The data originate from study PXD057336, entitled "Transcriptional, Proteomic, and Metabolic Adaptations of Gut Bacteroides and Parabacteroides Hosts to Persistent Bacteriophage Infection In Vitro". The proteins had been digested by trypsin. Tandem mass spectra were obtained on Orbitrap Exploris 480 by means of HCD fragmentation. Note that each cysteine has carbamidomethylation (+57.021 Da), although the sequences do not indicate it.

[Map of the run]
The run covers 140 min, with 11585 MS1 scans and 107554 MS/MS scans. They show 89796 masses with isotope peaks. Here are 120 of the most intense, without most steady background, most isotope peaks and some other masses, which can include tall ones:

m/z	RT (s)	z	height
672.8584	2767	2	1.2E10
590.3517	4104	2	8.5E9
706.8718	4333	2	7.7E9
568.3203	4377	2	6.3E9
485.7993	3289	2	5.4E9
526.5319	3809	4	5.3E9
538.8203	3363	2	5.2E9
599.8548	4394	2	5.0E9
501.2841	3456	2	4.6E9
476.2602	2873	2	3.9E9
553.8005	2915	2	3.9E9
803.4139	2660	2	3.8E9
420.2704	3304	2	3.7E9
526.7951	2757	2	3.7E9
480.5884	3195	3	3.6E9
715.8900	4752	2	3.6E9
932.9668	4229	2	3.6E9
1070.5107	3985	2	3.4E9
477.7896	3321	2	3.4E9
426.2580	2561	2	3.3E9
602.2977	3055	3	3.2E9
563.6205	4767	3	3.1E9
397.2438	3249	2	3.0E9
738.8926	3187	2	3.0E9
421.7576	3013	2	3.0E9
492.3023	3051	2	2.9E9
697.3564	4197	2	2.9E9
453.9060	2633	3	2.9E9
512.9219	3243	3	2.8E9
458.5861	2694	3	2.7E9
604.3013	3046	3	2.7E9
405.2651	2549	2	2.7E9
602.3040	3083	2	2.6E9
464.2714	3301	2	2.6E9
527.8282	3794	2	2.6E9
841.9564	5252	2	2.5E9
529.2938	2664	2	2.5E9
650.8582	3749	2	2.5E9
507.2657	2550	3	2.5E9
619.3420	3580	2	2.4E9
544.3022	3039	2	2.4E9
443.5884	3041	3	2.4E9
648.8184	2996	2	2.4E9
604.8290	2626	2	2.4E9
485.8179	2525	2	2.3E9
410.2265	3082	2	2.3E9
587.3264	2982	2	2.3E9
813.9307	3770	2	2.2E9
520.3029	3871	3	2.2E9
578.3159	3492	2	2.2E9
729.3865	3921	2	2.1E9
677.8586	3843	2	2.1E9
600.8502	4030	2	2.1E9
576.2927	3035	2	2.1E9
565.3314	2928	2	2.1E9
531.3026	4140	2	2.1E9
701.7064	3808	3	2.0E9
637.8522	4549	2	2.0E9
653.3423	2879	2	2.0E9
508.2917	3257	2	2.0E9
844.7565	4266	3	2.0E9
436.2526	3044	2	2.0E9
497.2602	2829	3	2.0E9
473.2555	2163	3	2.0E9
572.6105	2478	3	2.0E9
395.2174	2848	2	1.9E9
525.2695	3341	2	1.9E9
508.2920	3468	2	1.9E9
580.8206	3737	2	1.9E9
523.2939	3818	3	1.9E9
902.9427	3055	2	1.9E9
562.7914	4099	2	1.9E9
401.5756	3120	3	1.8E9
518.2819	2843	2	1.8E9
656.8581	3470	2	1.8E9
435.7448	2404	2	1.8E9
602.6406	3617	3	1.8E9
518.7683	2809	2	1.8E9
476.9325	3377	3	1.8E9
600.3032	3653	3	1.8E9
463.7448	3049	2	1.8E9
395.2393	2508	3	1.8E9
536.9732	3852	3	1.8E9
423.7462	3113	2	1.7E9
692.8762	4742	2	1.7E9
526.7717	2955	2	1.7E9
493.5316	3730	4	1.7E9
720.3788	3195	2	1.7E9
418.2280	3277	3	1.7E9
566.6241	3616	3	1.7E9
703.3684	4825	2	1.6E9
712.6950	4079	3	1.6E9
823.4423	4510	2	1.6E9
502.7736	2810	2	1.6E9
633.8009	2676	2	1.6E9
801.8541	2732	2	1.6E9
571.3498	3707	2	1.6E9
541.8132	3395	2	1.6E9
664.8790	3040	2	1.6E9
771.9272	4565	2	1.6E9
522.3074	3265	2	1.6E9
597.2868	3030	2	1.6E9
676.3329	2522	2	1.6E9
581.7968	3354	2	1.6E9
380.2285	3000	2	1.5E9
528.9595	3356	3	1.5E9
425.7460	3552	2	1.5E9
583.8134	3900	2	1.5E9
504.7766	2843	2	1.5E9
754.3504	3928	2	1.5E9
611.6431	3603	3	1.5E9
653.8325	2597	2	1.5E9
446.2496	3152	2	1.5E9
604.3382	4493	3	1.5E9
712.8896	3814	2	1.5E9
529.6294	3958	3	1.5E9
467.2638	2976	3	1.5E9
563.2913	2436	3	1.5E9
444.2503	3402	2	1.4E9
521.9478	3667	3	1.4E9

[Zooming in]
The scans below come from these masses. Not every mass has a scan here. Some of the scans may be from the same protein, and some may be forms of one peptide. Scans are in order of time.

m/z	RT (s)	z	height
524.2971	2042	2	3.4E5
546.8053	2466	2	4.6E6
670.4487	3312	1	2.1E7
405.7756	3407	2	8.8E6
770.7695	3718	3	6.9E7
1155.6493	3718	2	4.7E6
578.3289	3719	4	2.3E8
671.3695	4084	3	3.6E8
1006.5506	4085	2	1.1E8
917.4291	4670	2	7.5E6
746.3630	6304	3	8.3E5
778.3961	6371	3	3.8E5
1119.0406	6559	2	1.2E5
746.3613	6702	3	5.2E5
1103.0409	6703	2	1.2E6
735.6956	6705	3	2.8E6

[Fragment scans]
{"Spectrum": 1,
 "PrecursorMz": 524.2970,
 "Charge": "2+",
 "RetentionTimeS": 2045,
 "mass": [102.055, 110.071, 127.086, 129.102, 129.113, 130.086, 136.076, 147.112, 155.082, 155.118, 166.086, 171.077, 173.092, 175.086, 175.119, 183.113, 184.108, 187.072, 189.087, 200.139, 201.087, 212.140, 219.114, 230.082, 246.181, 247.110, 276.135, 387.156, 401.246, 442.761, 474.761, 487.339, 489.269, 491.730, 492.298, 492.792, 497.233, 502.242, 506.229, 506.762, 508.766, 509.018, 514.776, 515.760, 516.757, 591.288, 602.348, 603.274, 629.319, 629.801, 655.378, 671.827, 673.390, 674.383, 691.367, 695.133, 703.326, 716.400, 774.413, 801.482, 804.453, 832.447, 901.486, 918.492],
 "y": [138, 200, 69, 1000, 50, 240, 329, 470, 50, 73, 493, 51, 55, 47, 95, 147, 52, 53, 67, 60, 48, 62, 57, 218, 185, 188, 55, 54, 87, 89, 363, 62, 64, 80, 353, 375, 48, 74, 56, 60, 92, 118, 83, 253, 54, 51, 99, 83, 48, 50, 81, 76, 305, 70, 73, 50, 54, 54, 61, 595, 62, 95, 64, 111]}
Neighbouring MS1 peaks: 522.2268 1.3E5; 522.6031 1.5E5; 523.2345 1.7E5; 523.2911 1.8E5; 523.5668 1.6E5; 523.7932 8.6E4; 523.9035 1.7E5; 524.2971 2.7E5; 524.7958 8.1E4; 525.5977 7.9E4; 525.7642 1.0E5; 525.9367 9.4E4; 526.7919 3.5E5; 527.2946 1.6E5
Fragment matches: y1-H2O+ at 129.102; y7+ at 801.482; y1+ at 147.112; y8++ at 474.761; precursor-CH4SO++ at 492.298; y6+ at 673.390; y1-NH3+ at 130.086; b2+ at 247.110; y2+ at 246.181; b2-CH4SO+ at 183.113; imm E at 102.055; y5+ at 602.348; y8-CH4SO++ at 442.761; y7++ at 401.246; y6-H2O+ at 655.378; y4+ at 489.269; b8+ at 901.486; a2+ at 219.114
Assignment: VM[Oxidation]KALNEVK
Match confidence: 99%
From: META domain-containing protein (DWX27_03305, A0AAQ0LR04, Bacteroides intestinalis)

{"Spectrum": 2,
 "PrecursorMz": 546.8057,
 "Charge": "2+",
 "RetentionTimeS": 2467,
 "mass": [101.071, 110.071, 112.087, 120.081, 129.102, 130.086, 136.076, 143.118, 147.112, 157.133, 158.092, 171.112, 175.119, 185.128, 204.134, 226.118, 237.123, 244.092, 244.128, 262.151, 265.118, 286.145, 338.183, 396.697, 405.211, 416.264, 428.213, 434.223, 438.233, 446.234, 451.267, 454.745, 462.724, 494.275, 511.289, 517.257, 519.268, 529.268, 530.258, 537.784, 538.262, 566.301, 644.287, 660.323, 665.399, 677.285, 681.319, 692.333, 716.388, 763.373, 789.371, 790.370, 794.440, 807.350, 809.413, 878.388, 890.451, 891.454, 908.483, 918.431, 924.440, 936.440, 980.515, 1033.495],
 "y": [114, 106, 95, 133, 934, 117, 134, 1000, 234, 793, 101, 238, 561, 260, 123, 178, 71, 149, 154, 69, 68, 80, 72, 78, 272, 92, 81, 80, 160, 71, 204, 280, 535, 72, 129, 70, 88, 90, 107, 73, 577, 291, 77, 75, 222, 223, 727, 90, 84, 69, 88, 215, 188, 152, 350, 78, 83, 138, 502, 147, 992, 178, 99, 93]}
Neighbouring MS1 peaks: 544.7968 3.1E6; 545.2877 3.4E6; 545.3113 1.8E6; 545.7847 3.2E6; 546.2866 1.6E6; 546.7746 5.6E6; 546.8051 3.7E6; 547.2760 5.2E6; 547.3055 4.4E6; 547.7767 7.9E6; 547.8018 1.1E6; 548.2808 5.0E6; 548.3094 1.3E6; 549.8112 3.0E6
Fragment matches: y1-H2O+ at 129.102; a2+ at 157.133; y8+ at 908.483; y8++ at 454.745; b2+ at 185.128; y1+ at 147.112; y6+ at 665.399; y7+ at 794.440; y4+ at 438.233; y8-NH3+ at 891.454; imm F at 120.081; y9++ at 511.289; y2+ at 204.134; y1-NH3+ at 130.086; b4+ at 428.213; y8-NH3++ at 446.234
Assignment: ALNEVKSFGK
Match confidence: 99%
From: META domain-containing protein (DWX27_03305, A0AAQ0LR04, Bacteroides intestinalis)
Likely co-fragmented peptide: RFEDELQR, charge 2, m/z 546.77; its peaks: y1+ at 175.119; y3+ at 416.264; b5+ at 677.285; y6+ at 789.371; b6+ at 790.370; b7+ at 918.431; y7+ at 936.440

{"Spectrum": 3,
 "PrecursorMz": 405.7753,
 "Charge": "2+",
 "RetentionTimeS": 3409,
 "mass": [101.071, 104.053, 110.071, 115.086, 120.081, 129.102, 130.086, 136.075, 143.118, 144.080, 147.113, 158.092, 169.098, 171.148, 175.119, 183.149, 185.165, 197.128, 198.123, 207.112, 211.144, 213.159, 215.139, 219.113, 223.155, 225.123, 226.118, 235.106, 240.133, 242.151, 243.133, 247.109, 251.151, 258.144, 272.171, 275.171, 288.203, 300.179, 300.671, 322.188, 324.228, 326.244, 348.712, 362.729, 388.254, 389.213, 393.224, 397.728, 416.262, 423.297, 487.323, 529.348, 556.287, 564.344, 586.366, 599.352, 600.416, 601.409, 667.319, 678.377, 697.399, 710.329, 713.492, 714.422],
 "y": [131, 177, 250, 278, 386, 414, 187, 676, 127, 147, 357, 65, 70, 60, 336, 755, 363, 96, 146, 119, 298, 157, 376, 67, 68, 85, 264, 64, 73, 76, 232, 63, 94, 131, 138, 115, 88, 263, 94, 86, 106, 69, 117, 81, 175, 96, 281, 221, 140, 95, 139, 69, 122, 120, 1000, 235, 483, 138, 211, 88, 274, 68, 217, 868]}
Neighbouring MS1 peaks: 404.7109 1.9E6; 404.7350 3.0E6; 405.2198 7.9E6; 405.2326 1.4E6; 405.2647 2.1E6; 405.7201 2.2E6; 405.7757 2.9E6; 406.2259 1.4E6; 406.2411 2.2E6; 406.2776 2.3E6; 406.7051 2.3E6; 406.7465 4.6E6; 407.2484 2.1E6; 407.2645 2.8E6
Fragment matches: a2+ at 183.149; y1-H2O+ at 129.102; y1+ at 147.113; b2+ at 211.144; y6+ at 713.492; y1-NH3+ at 130.086; y3+ at 388.254; y4+ at 487.323; imm Q at 101.071; y2-NH3+ at 258.144; y2+ at 275.171; b3+ at 324.228; b4+ at 423.297; internal IIV at 326.244
Assignment: PIIVLQK
Match confidence: 99%
From: META domain-containing protein (DWX27_03305, A0AAQ0LR04, Bacteroides intestinalis)

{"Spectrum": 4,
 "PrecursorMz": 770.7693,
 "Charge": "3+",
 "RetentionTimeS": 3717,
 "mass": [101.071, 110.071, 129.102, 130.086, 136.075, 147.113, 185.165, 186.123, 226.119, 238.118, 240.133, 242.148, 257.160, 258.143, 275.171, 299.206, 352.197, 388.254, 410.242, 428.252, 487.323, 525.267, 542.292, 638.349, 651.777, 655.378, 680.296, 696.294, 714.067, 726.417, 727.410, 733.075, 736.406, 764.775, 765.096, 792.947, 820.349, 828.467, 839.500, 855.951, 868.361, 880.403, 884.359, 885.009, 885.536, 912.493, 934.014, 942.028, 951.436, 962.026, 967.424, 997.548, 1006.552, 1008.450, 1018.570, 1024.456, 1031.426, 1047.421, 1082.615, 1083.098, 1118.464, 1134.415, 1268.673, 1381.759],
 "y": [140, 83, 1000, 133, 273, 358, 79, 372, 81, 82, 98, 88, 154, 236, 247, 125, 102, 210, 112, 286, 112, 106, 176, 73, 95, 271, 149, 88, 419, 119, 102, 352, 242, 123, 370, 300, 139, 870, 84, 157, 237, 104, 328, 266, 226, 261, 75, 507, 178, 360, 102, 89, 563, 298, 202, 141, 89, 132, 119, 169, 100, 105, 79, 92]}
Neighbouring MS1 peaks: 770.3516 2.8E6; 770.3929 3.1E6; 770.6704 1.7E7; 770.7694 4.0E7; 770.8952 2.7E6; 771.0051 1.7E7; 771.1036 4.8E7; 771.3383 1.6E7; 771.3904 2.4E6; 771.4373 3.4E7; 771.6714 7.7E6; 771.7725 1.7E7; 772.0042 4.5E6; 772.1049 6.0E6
Relative to scan 3, the neutral mass is about 1499.75 Da heavier. Shared peaks include scan 3's y1+, y2+, y3+ and y4+.
Fragment matches: y1-H2O+ at 129.102; y15++ at 828.467; y18++ at 1006.552; y17++ at 942.028; y19+++ at 714.067; internal GK at 186.123; precursor-NH3+++ at 765.096; b18++ at 962.026; y1+ at 147.113; y20+++ at 733.075; y14++ at 792.947; b4+ at 428.252; b6+ at 655.378; y16++ at 885.009; b17++ at 912.493; y2+ at 275.171; y13++ at 736.406; y2-NH3+ at 258.143; y3+ at 388.254; b19++ at 1018.570; b5+ at 542.292; b16++ at 855.951; y2-H2O+ at 257.160; imm Q at 101.071; y1-NH3+ at 130.086; b3+ at 299.206; b7+ at 726.417; b4-H2O+ at 410.242; y4+ at 487.323; b5-NH3+ at 525.267; y18-H2O++ at 997.548; internal LQ at 242.148; b8+ at 839.500; b6-NH3+ at 638.349
Assignment: LGKENIALCGSSNRPIIVLQK
Match confidence: 99%
From: META domain-containing protein (DWX27_03305, A0AAQ0LR04, Bacteroides intestinalis)
Likely co-fragmented peptide: TLHPDNMAAGPASYGM[Oxidation]TDTMGR, charge 3, m/z 770.67; its peaks: b3+ at 352.197; b8+ at 880.403; y8+ at 884.359; b9+ at 951.436; b10+ at 1008.450; y9+ at 1047.421

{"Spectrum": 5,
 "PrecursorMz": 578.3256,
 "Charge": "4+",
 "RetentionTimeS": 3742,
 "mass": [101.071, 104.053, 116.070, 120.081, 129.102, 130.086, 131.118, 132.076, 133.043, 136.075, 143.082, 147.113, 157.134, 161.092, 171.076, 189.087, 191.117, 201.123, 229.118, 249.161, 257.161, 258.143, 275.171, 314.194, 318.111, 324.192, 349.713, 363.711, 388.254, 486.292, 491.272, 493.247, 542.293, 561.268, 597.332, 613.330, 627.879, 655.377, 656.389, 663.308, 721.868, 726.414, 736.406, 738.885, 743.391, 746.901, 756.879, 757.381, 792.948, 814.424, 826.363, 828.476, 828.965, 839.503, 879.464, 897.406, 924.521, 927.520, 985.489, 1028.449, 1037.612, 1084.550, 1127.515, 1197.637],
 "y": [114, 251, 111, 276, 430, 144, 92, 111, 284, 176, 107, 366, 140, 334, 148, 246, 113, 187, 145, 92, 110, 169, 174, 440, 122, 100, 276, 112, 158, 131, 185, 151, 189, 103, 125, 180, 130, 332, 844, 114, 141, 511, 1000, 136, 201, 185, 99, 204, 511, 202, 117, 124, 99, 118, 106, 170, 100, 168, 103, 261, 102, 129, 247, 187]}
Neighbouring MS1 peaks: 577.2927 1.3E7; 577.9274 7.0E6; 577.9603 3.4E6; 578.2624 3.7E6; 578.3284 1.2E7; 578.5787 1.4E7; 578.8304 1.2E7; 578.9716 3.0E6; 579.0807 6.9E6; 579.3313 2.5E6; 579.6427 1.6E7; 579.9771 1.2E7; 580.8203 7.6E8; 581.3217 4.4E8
Same neutral mass as scan 4, in a different charge state and at about the same time. Shared peaks include scan 4's b6+, b7+, b8+, y1+, y2+, y3+, y13++ and y14++.
Fragment matches: y13++ at 736.406; y12++ at 656.389; b7+ at 726.414; y14++ at 792.948; y1-H2O+ at 129.102; y1+ at 147.113; b6+ at 655.377; imm C(cam) at 133.043; b5+ at 542.293; y13+++ at 491.272; y2+ at 275.171; y2-NH3+ at 258.143; y3+ at 388.254; y1-NH3+ at 130.086; y11++ at 627.879; b8+ at 839.503; imm Q at 101.071; b7++ at 363.711; y2-H2O+ at 257.161
Assignment: LGKENIALCGSSNRPIIVLQK
Match confidence: 90%
From: META domain-containing protein (DWX27_03305, A0AAQ0LR04, Bacteroides intestinalis)
Likely co-fragmented peptide: TSADMVVMAYHDTYK, charge 3, m/z 577.93; its peaks: b2+ at 189.087; y5+ at 663.308; y7+ at 897.406; y8+ at 1028.449; y9+ at 1127.515

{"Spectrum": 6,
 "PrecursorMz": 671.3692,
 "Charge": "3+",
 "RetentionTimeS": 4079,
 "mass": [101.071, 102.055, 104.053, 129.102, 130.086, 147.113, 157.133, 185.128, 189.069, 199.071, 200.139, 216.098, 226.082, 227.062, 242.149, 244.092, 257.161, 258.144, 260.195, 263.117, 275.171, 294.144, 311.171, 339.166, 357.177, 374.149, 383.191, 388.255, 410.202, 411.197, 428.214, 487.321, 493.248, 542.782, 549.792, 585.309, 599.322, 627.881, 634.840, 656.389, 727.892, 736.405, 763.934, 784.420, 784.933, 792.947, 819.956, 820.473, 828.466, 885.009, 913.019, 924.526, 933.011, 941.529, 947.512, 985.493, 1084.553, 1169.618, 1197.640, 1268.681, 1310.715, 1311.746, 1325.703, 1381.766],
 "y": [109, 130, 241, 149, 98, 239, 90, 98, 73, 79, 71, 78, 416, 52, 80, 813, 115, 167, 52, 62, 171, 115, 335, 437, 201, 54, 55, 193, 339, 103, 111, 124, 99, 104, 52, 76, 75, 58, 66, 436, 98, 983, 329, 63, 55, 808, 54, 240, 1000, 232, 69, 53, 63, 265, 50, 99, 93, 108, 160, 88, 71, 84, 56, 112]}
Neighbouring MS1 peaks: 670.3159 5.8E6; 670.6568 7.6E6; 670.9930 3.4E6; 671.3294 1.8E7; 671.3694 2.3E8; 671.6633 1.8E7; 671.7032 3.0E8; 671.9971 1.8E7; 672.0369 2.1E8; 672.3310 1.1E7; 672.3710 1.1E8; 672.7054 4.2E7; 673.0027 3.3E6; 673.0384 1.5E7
Against scan 5, the neutral mass is about 298.19 Da lighter. Recurring here: that scan's y1+, y2+, y3+, y11++, y12++, y13++ and y14++.
Fragment matches: y15++ at 828.466; y13++ at 736.405; b2+ at 244.092; y14++ at 792.947; b3-H2O+ at 339.166; y12++ at 656.389; b2-H2O+ at 226.082; b4-H2O+ at 410.202; y1+ at 147.113; y16++ at 885.009; b3+ at 357.177; y3+ at 388.255; y2+ at 275.171; y2-NH3+ at 258.144; y1-H2O+ at 129.102; a1+ at 102.055; y4+ at 487.321; y2-H2O+ at 257.161; b4+ at 428.214; imm Q at 101.071; internal IA at 185.128; y13-NH3++ at 727.892; y1-NH3+ at 130.086; internal IA-CO at 157.133; internal LQ at 242.149; a2+ at 216.098; y11++ at 627.881; y15-NH3++ at 819.956
Assignment: ENIALCGSSNRPIIVLQK
Match confidence: 99%
From: META domain-containing protein (DWX27_03305, A0AAQ0LR04, Bacteroides intestinalis)

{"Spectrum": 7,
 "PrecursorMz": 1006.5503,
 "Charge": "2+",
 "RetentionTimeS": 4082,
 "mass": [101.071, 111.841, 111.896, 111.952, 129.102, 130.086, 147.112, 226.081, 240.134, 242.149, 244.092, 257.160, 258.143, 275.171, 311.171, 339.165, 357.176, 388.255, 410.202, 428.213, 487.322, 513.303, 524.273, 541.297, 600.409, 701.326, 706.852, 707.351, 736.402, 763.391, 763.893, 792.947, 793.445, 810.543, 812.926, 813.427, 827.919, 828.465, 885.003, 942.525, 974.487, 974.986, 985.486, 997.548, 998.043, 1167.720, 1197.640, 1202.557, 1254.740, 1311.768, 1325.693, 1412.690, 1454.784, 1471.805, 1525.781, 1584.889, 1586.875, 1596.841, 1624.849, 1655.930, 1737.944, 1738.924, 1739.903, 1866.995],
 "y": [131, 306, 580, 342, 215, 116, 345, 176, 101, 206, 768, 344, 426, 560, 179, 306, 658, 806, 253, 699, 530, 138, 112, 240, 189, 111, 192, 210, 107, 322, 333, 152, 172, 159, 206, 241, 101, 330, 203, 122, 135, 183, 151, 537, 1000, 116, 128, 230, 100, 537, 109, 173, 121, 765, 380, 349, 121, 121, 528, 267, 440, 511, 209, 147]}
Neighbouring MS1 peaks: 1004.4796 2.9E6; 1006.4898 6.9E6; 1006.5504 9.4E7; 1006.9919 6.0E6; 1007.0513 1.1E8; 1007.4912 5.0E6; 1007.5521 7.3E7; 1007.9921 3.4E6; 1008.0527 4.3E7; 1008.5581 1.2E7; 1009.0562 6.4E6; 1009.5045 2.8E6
The same neutral mass as scan 6, in a different charge state and at about the same time. The peaks in common include that scan's y1+, y2+, y3+, y4+, y13++, y14++, y15++ and y16++.
Fragment matches: precursor-NH3++ at 998.043; y3+ at 388.255; b2+ at 244.092; y13+ at 1471.805; b4+ at 428.213; b3+ at 357.176; y2+ at 275.171; precursor-H2O++ at 997.548; y12+ at 1311.768; y4+ at 487.322; b15+ at 1624.849; b16+ at 1737.944; y2-NH3+ at 258.143; b14+ at 1525.781; y14+ at 1584.889; y1+ at 147.112; y2-H2O+ at 257.160; b14++ M+1 at 763.893; y15++ at 828.465; b14++ at 763.391; b3-H2O+ at 339.165; y15+ at 1655.930; b4-H2O+ at 410.202; b15++ M+1 at 813.427; b5+ at 541.297; b11+ at 1202.557; y1-H2O+ at 129.102; b13++ M+1 at 707.351; b15++ at 812.926; internal LQ at 242.149; y16++ at 885.003; b13++ at 706.852; y5+ at 600.409; b2-H2O+ at 226.081; b13+ at 1412.690; y14++ M+1 at 793.445; y7+ at 810.543; y14++ at 792.947; a5+ at 513.303; imm Q at 101.071; y13-NH3+ at 1454.784; a15+ at 1596.841; y10+ at 1167.720; y1-NH3+ at 130.086; b5-NH3+ at 524.273; b6+ at 701.326; y13++ at 736.402; y11+ at 1254.740
Assignment: ENIALCGSSNRPIIVLQK
Match confidence: 99%
From: META domain-containing protein (DWX27_03305, A0AAQ0LR04, Bacteroides intestinalis)

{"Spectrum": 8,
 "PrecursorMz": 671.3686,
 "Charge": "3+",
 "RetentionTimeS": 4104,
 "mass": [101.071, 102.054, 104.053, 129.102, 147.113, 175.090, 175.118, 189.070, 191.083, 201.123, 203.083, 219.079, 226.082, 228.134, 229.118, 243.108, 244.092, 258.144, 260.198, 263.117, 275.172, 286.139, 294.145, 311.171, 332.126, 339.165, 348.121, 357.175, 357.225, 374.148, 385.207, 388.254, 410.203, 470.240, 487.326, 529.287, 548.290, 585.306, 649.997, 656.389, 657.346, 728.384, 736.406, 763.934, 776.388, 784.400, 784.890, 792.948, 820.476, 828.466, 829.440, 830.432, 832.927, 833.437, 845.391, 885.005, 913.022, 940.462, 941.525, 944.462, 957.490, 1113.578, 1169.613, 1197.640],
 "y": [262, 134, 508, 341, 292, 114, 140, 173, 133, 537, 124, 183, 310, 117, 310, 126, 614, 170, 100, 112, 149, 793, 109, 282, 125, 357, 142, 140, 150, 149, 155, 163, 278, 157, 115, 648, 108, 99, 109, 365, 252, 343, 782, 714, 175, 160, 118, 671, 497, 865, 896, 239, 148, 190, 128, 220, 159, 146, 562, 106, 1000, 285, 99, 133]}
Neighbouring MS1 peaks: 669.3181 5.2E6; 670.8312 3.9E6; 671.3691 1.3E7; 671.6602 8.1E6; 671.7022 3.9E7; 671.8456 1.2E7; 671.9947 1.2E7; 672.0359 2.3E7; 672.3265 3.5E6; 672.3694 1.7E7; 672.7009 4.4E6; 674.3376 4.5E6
Same precursor as scan 6 and at about the same time. Recurring here: scan 6's y2+, y3+, y4+, y12++, y13++, y14++, y15++ and y16++.
Fragment matches: y15++ at 828.466; y13++ at 736.406; y14++ at 792.948; b2+ at 244.092; y12++ at 656.389; b3-H2O+ at 339.165; y1-H2O+ at 129.102; b2-H2O+ at 226.082; y1+ at 147.113; b4-H2O+ at 410.203; imm Q at 101.071; y16++ at 885.005; y2-NH3+ at 258.144; y3+ at 388.254; y2+ at 275.172; b3+ at 357.175; a1+ at 102.054; b8+ at 845.391; y4+ at 487.326
Assignment: ENIALCGSSNRPIIVLQK
Match confidence: 99%
From: META domain-containing protein (DWX27_03305, A0AAQ0LR04, Bacteroides intestinalis)
Likely co-fragmented peptide: DIGVQTAQPWAR, charge 2, m/z 671.35; its peaks: y1+ at 175.118; b2+ at 229.118; b3+ at 286.139; b4+ at 385.207; y4+ at 529.287; y5+ at 657.346; y6+ at 728.384; y8+ at 957.490; y10+ at 1113.578

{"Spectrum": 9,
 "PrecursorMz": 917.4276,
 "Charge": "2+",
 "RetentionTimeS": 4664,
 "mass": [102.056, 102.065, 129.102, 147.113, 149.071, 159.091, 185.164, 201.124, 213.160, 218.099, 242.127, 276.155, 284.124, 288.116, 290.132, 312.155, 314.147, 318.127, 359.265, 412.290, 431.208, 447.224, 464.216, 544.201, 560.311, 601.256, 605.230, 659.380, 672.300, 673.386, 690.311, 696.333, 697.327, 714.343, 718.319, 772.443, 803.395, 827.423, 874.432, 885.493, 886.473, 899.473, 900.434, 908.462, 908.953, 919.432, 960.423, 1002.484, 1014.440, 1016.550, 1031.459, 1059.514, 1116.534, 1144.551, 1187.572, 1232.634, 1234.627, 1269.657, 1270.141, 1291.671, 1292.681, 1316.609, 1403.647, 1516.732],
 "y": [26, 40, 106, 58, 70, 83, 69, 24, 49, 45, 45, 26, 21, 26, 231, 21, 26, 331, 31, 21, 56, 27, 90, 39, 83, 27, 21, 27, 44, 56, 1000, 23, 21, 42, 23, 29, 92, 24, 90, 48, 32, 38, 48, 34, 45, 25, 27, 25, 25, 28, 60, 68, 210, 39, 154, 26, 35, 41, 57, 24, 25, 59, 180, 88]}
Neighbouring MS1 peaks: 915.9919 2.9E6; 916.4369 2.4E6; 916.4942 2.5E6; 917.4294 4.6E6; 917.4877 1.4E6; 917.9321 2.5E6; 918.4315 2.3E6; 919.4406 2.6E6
Fragment matches: y6+ at 690.311; b2+ at 318.127; a2+ at 290.132; y11+ at 1116.534; y14+ at 1403.647; y12+ at 1187.572; y1-H2O+ at 129.102; y7+ at 803.395; y8+ at 874.432; y4+ at 464.216; y15+ at 1516.732; imm W at 159.091; y10+ at 1059.514; b10+ at 1031.459; y13+ at 1316.609; y1+ at 147.113; b3+ at 431.208; y6-H2O+ at 672.300; b11+ at 1144.551; b9+ at 960.423; y2+ at 276.155; internal AGGQ at 314.147; imm E at 102.056; internal SEA at 288.116; y9+ at 1002.484; b10-NH3+ at 1014.440; internal IS at 201.124; b6+ at 718.319; internal PEG at 284.124
Assignment: WMISEAGGQAIPEGMEK
Match confidence: 99%
From: META domain-containing protein (DWX27_03305, A0AAQ0LR04, Bacteroides intestinalis)

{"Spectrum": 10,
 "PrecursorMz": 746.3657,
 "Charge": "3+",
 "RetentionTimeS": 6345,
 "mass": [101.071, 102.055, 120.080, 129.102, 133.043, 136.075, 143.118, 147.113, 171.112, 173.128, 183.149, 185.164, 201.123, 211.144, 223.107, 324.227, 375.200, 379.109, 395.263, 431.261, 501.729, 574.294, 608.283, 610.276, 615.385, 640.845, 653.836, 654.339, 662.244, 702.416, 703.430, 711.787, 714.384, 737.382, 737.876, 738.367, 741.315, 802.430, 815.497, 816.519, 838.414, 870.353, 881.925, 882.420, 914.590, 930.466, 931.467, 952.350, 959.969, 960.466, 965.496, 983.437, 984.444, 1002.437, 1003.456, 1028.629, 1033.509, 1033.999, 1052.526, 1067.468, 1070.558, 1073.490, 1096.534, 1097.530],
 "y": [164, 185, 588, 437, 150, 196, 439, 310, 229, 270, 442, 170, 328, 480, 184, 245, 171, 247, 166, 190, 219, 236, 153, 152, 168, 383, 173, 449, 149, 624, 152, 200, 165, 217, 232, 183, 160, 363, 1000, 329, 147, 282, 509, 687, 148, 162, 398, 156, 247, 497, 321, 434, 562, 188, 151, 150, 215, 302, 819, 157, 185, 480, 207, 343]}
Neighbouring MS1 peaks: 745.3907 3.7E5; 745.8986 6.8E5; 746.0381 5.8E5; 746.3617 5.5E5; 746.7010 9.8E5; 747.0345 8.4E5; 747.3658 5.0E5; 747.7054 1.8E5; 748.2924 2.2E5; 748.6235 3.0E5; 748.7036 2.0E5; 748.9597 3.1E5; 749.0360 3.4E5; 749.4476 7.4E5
Fragment matches: y8+ at 815.497; y7+ at 702.416; y1-H2O+ at 129.102; y1+ at 147.113; b3+ at 379.109; y4+ at 431.261; imm E at 102.055; y6+ at 615.385; imm Q at 101.071; b8+ at 952.350; imm C(cam) at 133.043; y10+ at 1028.629
Assignment: M[Oxidation]ACPDM[Oxidation]TLEQNVLSALGQVK
Match confidence: 90%
From: META domain-containing protein (DWX27_03305, A0AAQ0LR04, Bacteroides intestinalis)
Likely co-fragmented peptide: MKAEEQVADAISYDDAVAALK, charge 3, m/z 746.70; its peaks: y8+ at 802.430; y9+ at 965.496; y10+ at 1052.526; b10+ at 1073.490

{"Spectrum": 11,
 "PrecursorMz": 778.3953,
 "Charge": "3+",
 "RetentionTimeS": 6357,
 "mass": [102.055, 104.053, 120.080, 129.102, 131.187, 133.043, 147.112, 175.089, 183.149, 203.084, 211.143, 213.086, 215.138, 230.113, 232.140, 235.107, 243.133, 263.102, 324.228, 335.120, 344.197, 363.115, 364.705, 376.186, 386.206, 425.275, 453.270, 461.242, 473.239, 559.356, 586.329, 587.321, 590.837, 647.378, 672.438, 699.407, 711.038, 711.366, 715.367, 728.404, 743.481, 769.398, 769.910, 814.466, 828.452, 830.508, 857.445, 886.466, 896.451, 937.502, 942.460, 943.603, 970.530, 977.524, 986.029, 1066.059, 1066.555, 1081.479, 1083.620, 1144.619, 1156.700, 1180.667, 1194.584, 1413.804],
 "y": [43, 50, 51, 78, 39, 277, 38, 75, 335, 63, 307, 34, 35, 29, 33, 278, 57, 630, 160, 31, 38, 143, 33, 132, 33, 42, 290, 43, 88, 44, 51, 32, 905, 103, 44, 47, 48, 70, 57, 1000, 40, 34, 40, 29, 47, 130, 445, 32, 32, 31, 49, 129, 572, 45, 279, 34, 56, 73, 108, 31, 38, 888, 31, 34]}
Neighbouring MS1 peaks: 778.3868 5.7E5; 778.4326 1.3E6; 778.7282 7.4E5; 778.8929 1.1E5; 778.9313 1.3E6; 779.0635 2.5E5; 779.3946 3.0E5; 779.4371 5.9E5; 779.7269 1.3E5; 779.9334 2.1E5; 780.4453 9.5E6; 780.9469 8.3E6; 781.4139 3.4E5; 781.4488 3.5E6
Fragment matches: y18++ at 986.029; imm C(cam) at 133.043; b3+ at 363.115; y8+ at 830.508; y1-H2O+ at 129.102; a2+ at 175.089; b2+ at 203.084; imm M at 104.053; y18-NH3++ at 977.524; y5+ at 559.356; y6+ at 672.438; imm E at 102.055; y7+ at 743.481; y1+ at 147.112; y11+ at 1156.700; y13+ at 1413.804; y17++ at 937.502; a3+ at 335.120; y15++ at 814.466
Assignment: MACPDMTLEQNVLSALGQVKK
Match confidence: 90%
From: META domain-containing protein (DWX27_03305, A0AAQ0LR04, Bacteroides intestinalis)

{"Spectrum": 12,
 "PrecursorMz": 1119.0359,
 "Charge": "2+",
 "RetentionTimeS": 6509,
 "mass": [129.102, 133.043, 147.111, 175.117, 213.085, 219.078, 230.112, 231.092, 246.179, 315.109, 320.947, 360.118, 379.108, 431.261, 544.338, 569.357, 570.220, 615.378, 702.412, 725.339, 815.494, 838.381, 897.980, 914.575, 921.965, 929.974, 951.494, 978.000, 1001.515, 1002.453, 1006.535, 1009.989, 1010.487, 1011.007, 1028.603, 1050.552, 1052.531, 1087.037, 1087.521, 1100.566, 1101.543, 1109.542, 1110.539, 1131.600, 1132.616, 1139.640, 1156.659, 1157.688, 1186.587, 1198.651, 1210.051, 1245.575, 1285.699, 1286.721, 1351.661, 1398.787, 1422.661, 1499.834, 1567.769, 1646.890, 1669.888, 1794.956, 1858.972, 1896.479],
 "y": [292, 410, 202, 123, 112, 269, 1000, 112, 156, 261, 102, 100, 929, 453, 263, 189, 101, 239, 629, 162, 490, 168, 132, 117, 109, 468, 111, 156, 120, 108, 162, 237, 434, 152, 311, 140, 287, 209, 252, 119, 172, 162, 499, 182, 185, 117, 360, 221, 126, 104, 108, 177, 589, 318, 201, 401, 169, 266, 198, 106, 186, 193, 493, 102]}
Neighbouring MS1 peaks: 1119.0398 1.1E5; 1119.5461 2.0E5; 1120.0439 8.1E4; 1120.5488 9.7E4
Same neutral mass as scan 10, at another charge, but 3 min later. The peaks in common include that scan's b3+, y1+, y4+, y6+, y7+ and y8+.
Fragment matches: b3+ at 379.108; y7+ at 702.412; y12+ at 1285.699; y17+ at 1858.972; y8+ at 815.494; y17++ at 929.974; y4+ at 431.261; y18++ M+1 at 1010.487; imm C(cam) at 133.043; y13+ at 1398.787; y11+ at 1156.659; y10+ at 1028.603; y1-H2O+ at 129.102; b2+ at 219.078; y14+ at 1499.834; y5+ at 544.338; b3-CH4SO+ at 315.109; y6+ at 615.378; y18++ at 1009.989; y1+ at 147.111; y17-CH4SO+ at 1794.956; y2+ at 246.179; y17-CH4SO++ at 897.980; y11-NH3+ at 1139.640; y9+ at 914.575; internal PD at 213.085; y15+ at 1646.890; internal PDM[Oxidation] at 360.118
Assignment: M[Oxidation]ACPDM[Oxidation]TLEQNVLSALGQVK
Match confidence: 99%
From: META domain-containing protein (DWX27_03305, A0AAQ0LR04, Bacteroides intestinalis)

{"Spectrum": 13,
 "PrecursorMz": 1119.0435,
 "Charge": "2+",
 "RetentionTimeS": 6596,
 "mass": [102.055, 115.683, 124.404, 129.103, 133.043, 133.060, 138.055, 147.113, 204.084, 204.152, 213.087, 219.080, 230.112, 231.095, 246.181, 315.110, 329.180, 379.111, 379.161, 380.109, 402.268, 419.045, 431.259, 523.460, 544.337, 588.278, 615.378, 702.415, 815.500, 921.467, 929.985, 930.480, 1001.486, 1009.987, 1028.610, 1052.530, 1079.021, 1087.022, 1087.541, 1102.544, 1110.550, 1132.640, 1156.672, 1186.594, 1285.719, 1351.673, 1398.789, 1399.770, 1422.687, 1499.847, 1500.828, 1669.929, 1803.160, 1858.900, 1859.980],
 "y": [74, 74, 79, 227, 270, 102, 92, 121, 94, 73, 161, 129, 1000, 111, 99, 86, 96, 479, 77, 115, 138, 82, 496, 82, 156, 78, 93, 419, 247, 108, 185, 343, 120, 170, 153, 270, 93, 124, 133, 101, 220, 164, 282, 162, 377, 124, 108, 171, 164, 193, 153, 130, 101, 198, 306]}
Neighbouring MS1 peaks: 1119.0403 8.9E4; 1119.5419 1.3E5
Same neutral mass as scan 10, at another charge, but 4 min later. Shared peaks include scan 10's b3+, y1+, y4+, y6+, y7+, y8+ and y10+.
Fragment matches: y4+ at 431.259; b3+ at 379.111; y7+ at 702.415; y12+ at 1285.719; y17++ M+1 at 930.480; y11+ at 1156.672; imm C(cam) at 133.043; y8+ at 815.500; y1-H2O+ at 129.103; y14+ at 1499.847; y17++ at 929.985; y18++ at 1009.987; y5+ at 544.337; y10+ at 1028.610; b2+ at 219.080; y1+ at 147.113; y18-NH3++ at 1001.486; y13+ at 1398.789; y17-NH3++ at 921.467; y2+ at 246.181; internal SALG at 329.180; y6+ at 615.378; b3-CH4SO+ at 315.110; imm E at 102.055
Assignment: M[Oxidation]ACPDM[Oxidation]TLEQNVLSALGQVK
Match confidence: 90%
From: META domain-containing protein (DWX27_03305, A0AAQ0LR04, Bacteroides intestinalis)

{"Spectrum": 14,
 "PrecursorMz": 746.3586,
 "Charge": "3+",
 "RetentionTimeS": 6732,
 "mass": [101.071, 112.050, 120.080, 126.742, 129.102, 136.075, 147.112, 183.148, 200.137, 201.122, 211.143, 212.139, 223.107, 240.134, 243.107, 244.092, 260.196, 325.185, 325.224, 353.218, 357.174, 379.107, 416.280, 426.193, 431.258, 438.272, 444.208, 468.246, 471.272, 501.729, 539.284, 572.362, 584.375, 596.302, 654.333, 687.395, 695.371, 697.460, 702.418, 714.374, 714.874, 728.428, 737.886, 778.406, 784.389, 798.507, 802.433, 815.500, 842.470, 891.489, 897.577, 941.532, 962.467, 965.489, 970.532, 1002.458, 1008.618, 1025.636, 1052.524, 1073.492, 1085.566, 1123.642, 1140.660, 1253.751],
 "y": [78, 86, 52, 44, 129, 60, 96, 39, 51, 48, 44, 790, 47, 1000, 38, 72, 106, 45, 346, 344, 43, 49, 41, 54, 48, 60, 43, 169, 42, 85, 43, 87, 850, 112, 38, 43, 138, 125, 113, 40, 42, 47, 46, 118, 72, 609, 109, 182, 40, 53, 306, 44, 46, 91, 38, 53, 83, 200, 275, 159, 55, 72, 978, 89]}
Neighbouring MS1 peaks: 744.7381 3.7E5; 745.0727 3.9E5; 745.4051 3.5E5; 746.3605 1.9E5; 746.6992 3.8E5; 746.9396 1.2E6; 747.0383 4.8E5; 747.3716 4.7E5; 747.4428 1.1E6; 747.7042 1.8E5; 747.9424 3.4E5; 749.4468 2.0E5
The same neutral mass as scan 12, at another charge, but 4 min later. Shared peaks include scan 12's b3+, y1+, y4+, y7+ and y8+.
Fragment matches: y8+ at 815.500; y1-H2O+ at 129.102; y7+ at 702.418; y1+ at 147.112; imm Q at 101.071; b3+ at 379.107; y4+ at 431.258
Assignment: M[Oxidation]ACPDM[Oxidation]TLEQNVLSALGQVK
Match confidence: 90%
From: META domain-containing protein (DWX27_03305, A0AAQ0LR04, Bacteroides intestinalis)
Likely co-fragmented peptide: MKAEEQVADAISYDDAVAALK, charge 3, m/z 746.70; its peaks: y2+ at 260.196; y8+ at 802.433; y9+ at 965.489; b9+ at 1002.458; y10+ at 1052.524; b10+ at 1073.492

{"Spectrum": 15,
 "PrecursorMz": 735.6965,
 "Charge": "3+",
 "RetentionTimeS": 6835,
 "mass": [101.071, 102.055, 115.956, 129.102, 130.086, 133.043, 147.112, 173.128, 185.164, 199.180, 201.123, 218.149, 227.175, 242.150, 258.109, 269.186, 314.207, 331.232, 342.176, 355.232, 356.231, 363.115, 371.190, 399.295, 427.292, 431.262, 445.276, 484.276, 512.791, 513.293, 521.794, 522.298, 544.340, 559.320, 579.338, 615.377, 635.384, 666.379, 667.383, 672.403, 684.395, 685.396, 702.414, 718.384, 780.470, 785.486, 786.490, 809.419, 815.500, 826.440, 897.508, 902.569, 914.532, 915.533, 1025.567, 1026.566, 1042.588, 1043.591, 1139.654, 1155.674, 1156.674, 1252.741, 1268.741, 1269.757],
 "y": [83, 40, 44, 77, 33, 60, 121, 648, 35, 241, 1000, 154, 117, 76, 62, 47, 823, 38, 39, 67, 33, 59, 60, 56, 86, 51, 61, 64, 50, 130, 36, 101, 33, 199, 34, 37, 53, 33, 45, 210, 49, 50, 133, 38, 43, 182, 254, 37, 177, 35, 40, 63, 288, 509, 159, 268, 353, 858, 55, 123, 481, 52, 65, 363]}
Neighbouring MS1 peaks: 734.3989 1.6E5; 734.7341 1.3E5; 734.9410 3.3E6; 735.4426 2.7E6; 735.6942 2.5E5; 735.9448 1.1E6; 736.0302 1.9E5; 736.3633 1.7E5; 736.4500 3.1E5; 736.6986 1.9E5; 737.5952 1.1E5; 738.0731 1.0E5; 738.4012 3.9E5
Against scan 14, this peptide measures about 31.99 Da lighter. Shared peaks include that scan's y1+, y4+, y7+ and y8+.
Fragment matches: y11+ at 1156.674; y8+ at 815.500; y7+ at 702.414; y1+ at 147.112; imm Q at 101.071; y1-H2O+ at 129.102; imm C(cam) at 133.043; b3+ at 363.115; y11-NH3+ at 1139.654; y4+ at 431.262; y7-NH3+ at 685.396; y7-H2O+ at 684.395; imm E at 102.055; y6+ at 615.377; y1-NH3+ at 130.086; y3-H2O+ at 356.231; y5+ at 544.340
Assignment: MACPDMTLEQNVLSALGQVK
Match confidence: 90%
From: META domain-containing protein (DWX27_03305, A0AAQ0LR04, Bacteroides intestinalis)
Likely co-fragmented peptide: TVLIQELINNIAK, charge 2, m/z 734.94; its peaks: b2+ at 201.123; y2+ at 218.149; b3+ at 314.207; y3+ at 331.232; b4+ at 427.292; y4+ at 445.276; y5+ at 559.320; y6+ at 672.403; y7+ at 785.486; y8+ at 914.532; y9+ at 1042.588; y10+ at 1155.674

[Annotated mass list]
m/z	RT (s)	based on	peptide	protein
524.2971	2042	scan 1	VM[Oxidation]KALNEVK	META domain-containing protein (A0AAQ0LR04)
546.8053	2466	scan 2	ALNEVKSFGK	META domain-containing protein (A0AAQ0LR04)
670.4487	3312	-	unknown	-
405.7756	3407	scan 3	PIIVLQK	META domain-containing protein (A0AAQ0LR04)
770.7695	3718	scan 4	LGKENIALCGSSNRPIIVLQK	META domain-containing protein (A0AAQ0LR04)
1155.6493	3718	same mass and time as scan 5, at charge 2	LGKENIALCGSSNRPIIVLQK	META domain-containing protein (A0AAQ0LR04)
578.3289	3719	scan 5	LGKENIALCGSSNRPIIVLQK	META domain-containing protein (A0AAQ0LR04)
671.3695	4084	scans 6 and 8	ENIALCGSSNRPIIVLQK	META domain-containing protein (A0AAQ0LR04)
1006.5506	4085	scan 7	ENIALCGSSNRPIIVLQK	META domain-containing protein (A0AAQ0LR04)
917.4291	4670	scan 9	WMISEAGGQAIPEGMEK	META domain-containing protein (A0AAQ0LR04)
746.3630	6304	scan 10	M[Oxidation]ACPDM[Oxidation]TLEQNVLSALGQVK	META domain-containing protein (A0AAQ0LR04)
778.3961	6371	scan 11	MACPDMTLEQNVLSALGQVKK	META domain-containing protein (A0AAQ0LR04)
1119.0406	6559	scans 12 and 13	M[Oxidation]ACPDM[Oxidation]TLEQNVLSALGQVK	META domain-containing protein (A0AAQ0LR04)
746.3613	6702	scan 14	M[Oxidation]ACPDM[Oxidation]TLEQNVLSALGQVK	META domain-containing protein (A0AAQ0LR04)
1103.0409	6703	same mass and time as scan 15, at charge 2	MACPDMTLEQNVLSALGQVK	META domain-containing protein (A0AAQ0LR04)
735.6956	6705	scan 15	MACPDMTLEQNVLSALGQVK	META domain-containing protein (A0AAQ0LR04)

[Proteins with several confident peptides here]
- Scans 1, 2, 3, 4, 5, 6, 7, 8, 9, 10, 11, 12, 13, 14 and 15: 8 peptides of META domain-containing protein (DWX27_03305, A0AAQ0LR04, Bacteroides intestinalis). These scans cover residues 98-118, 122-142, 156-172 and 229-241 of its 263 residues.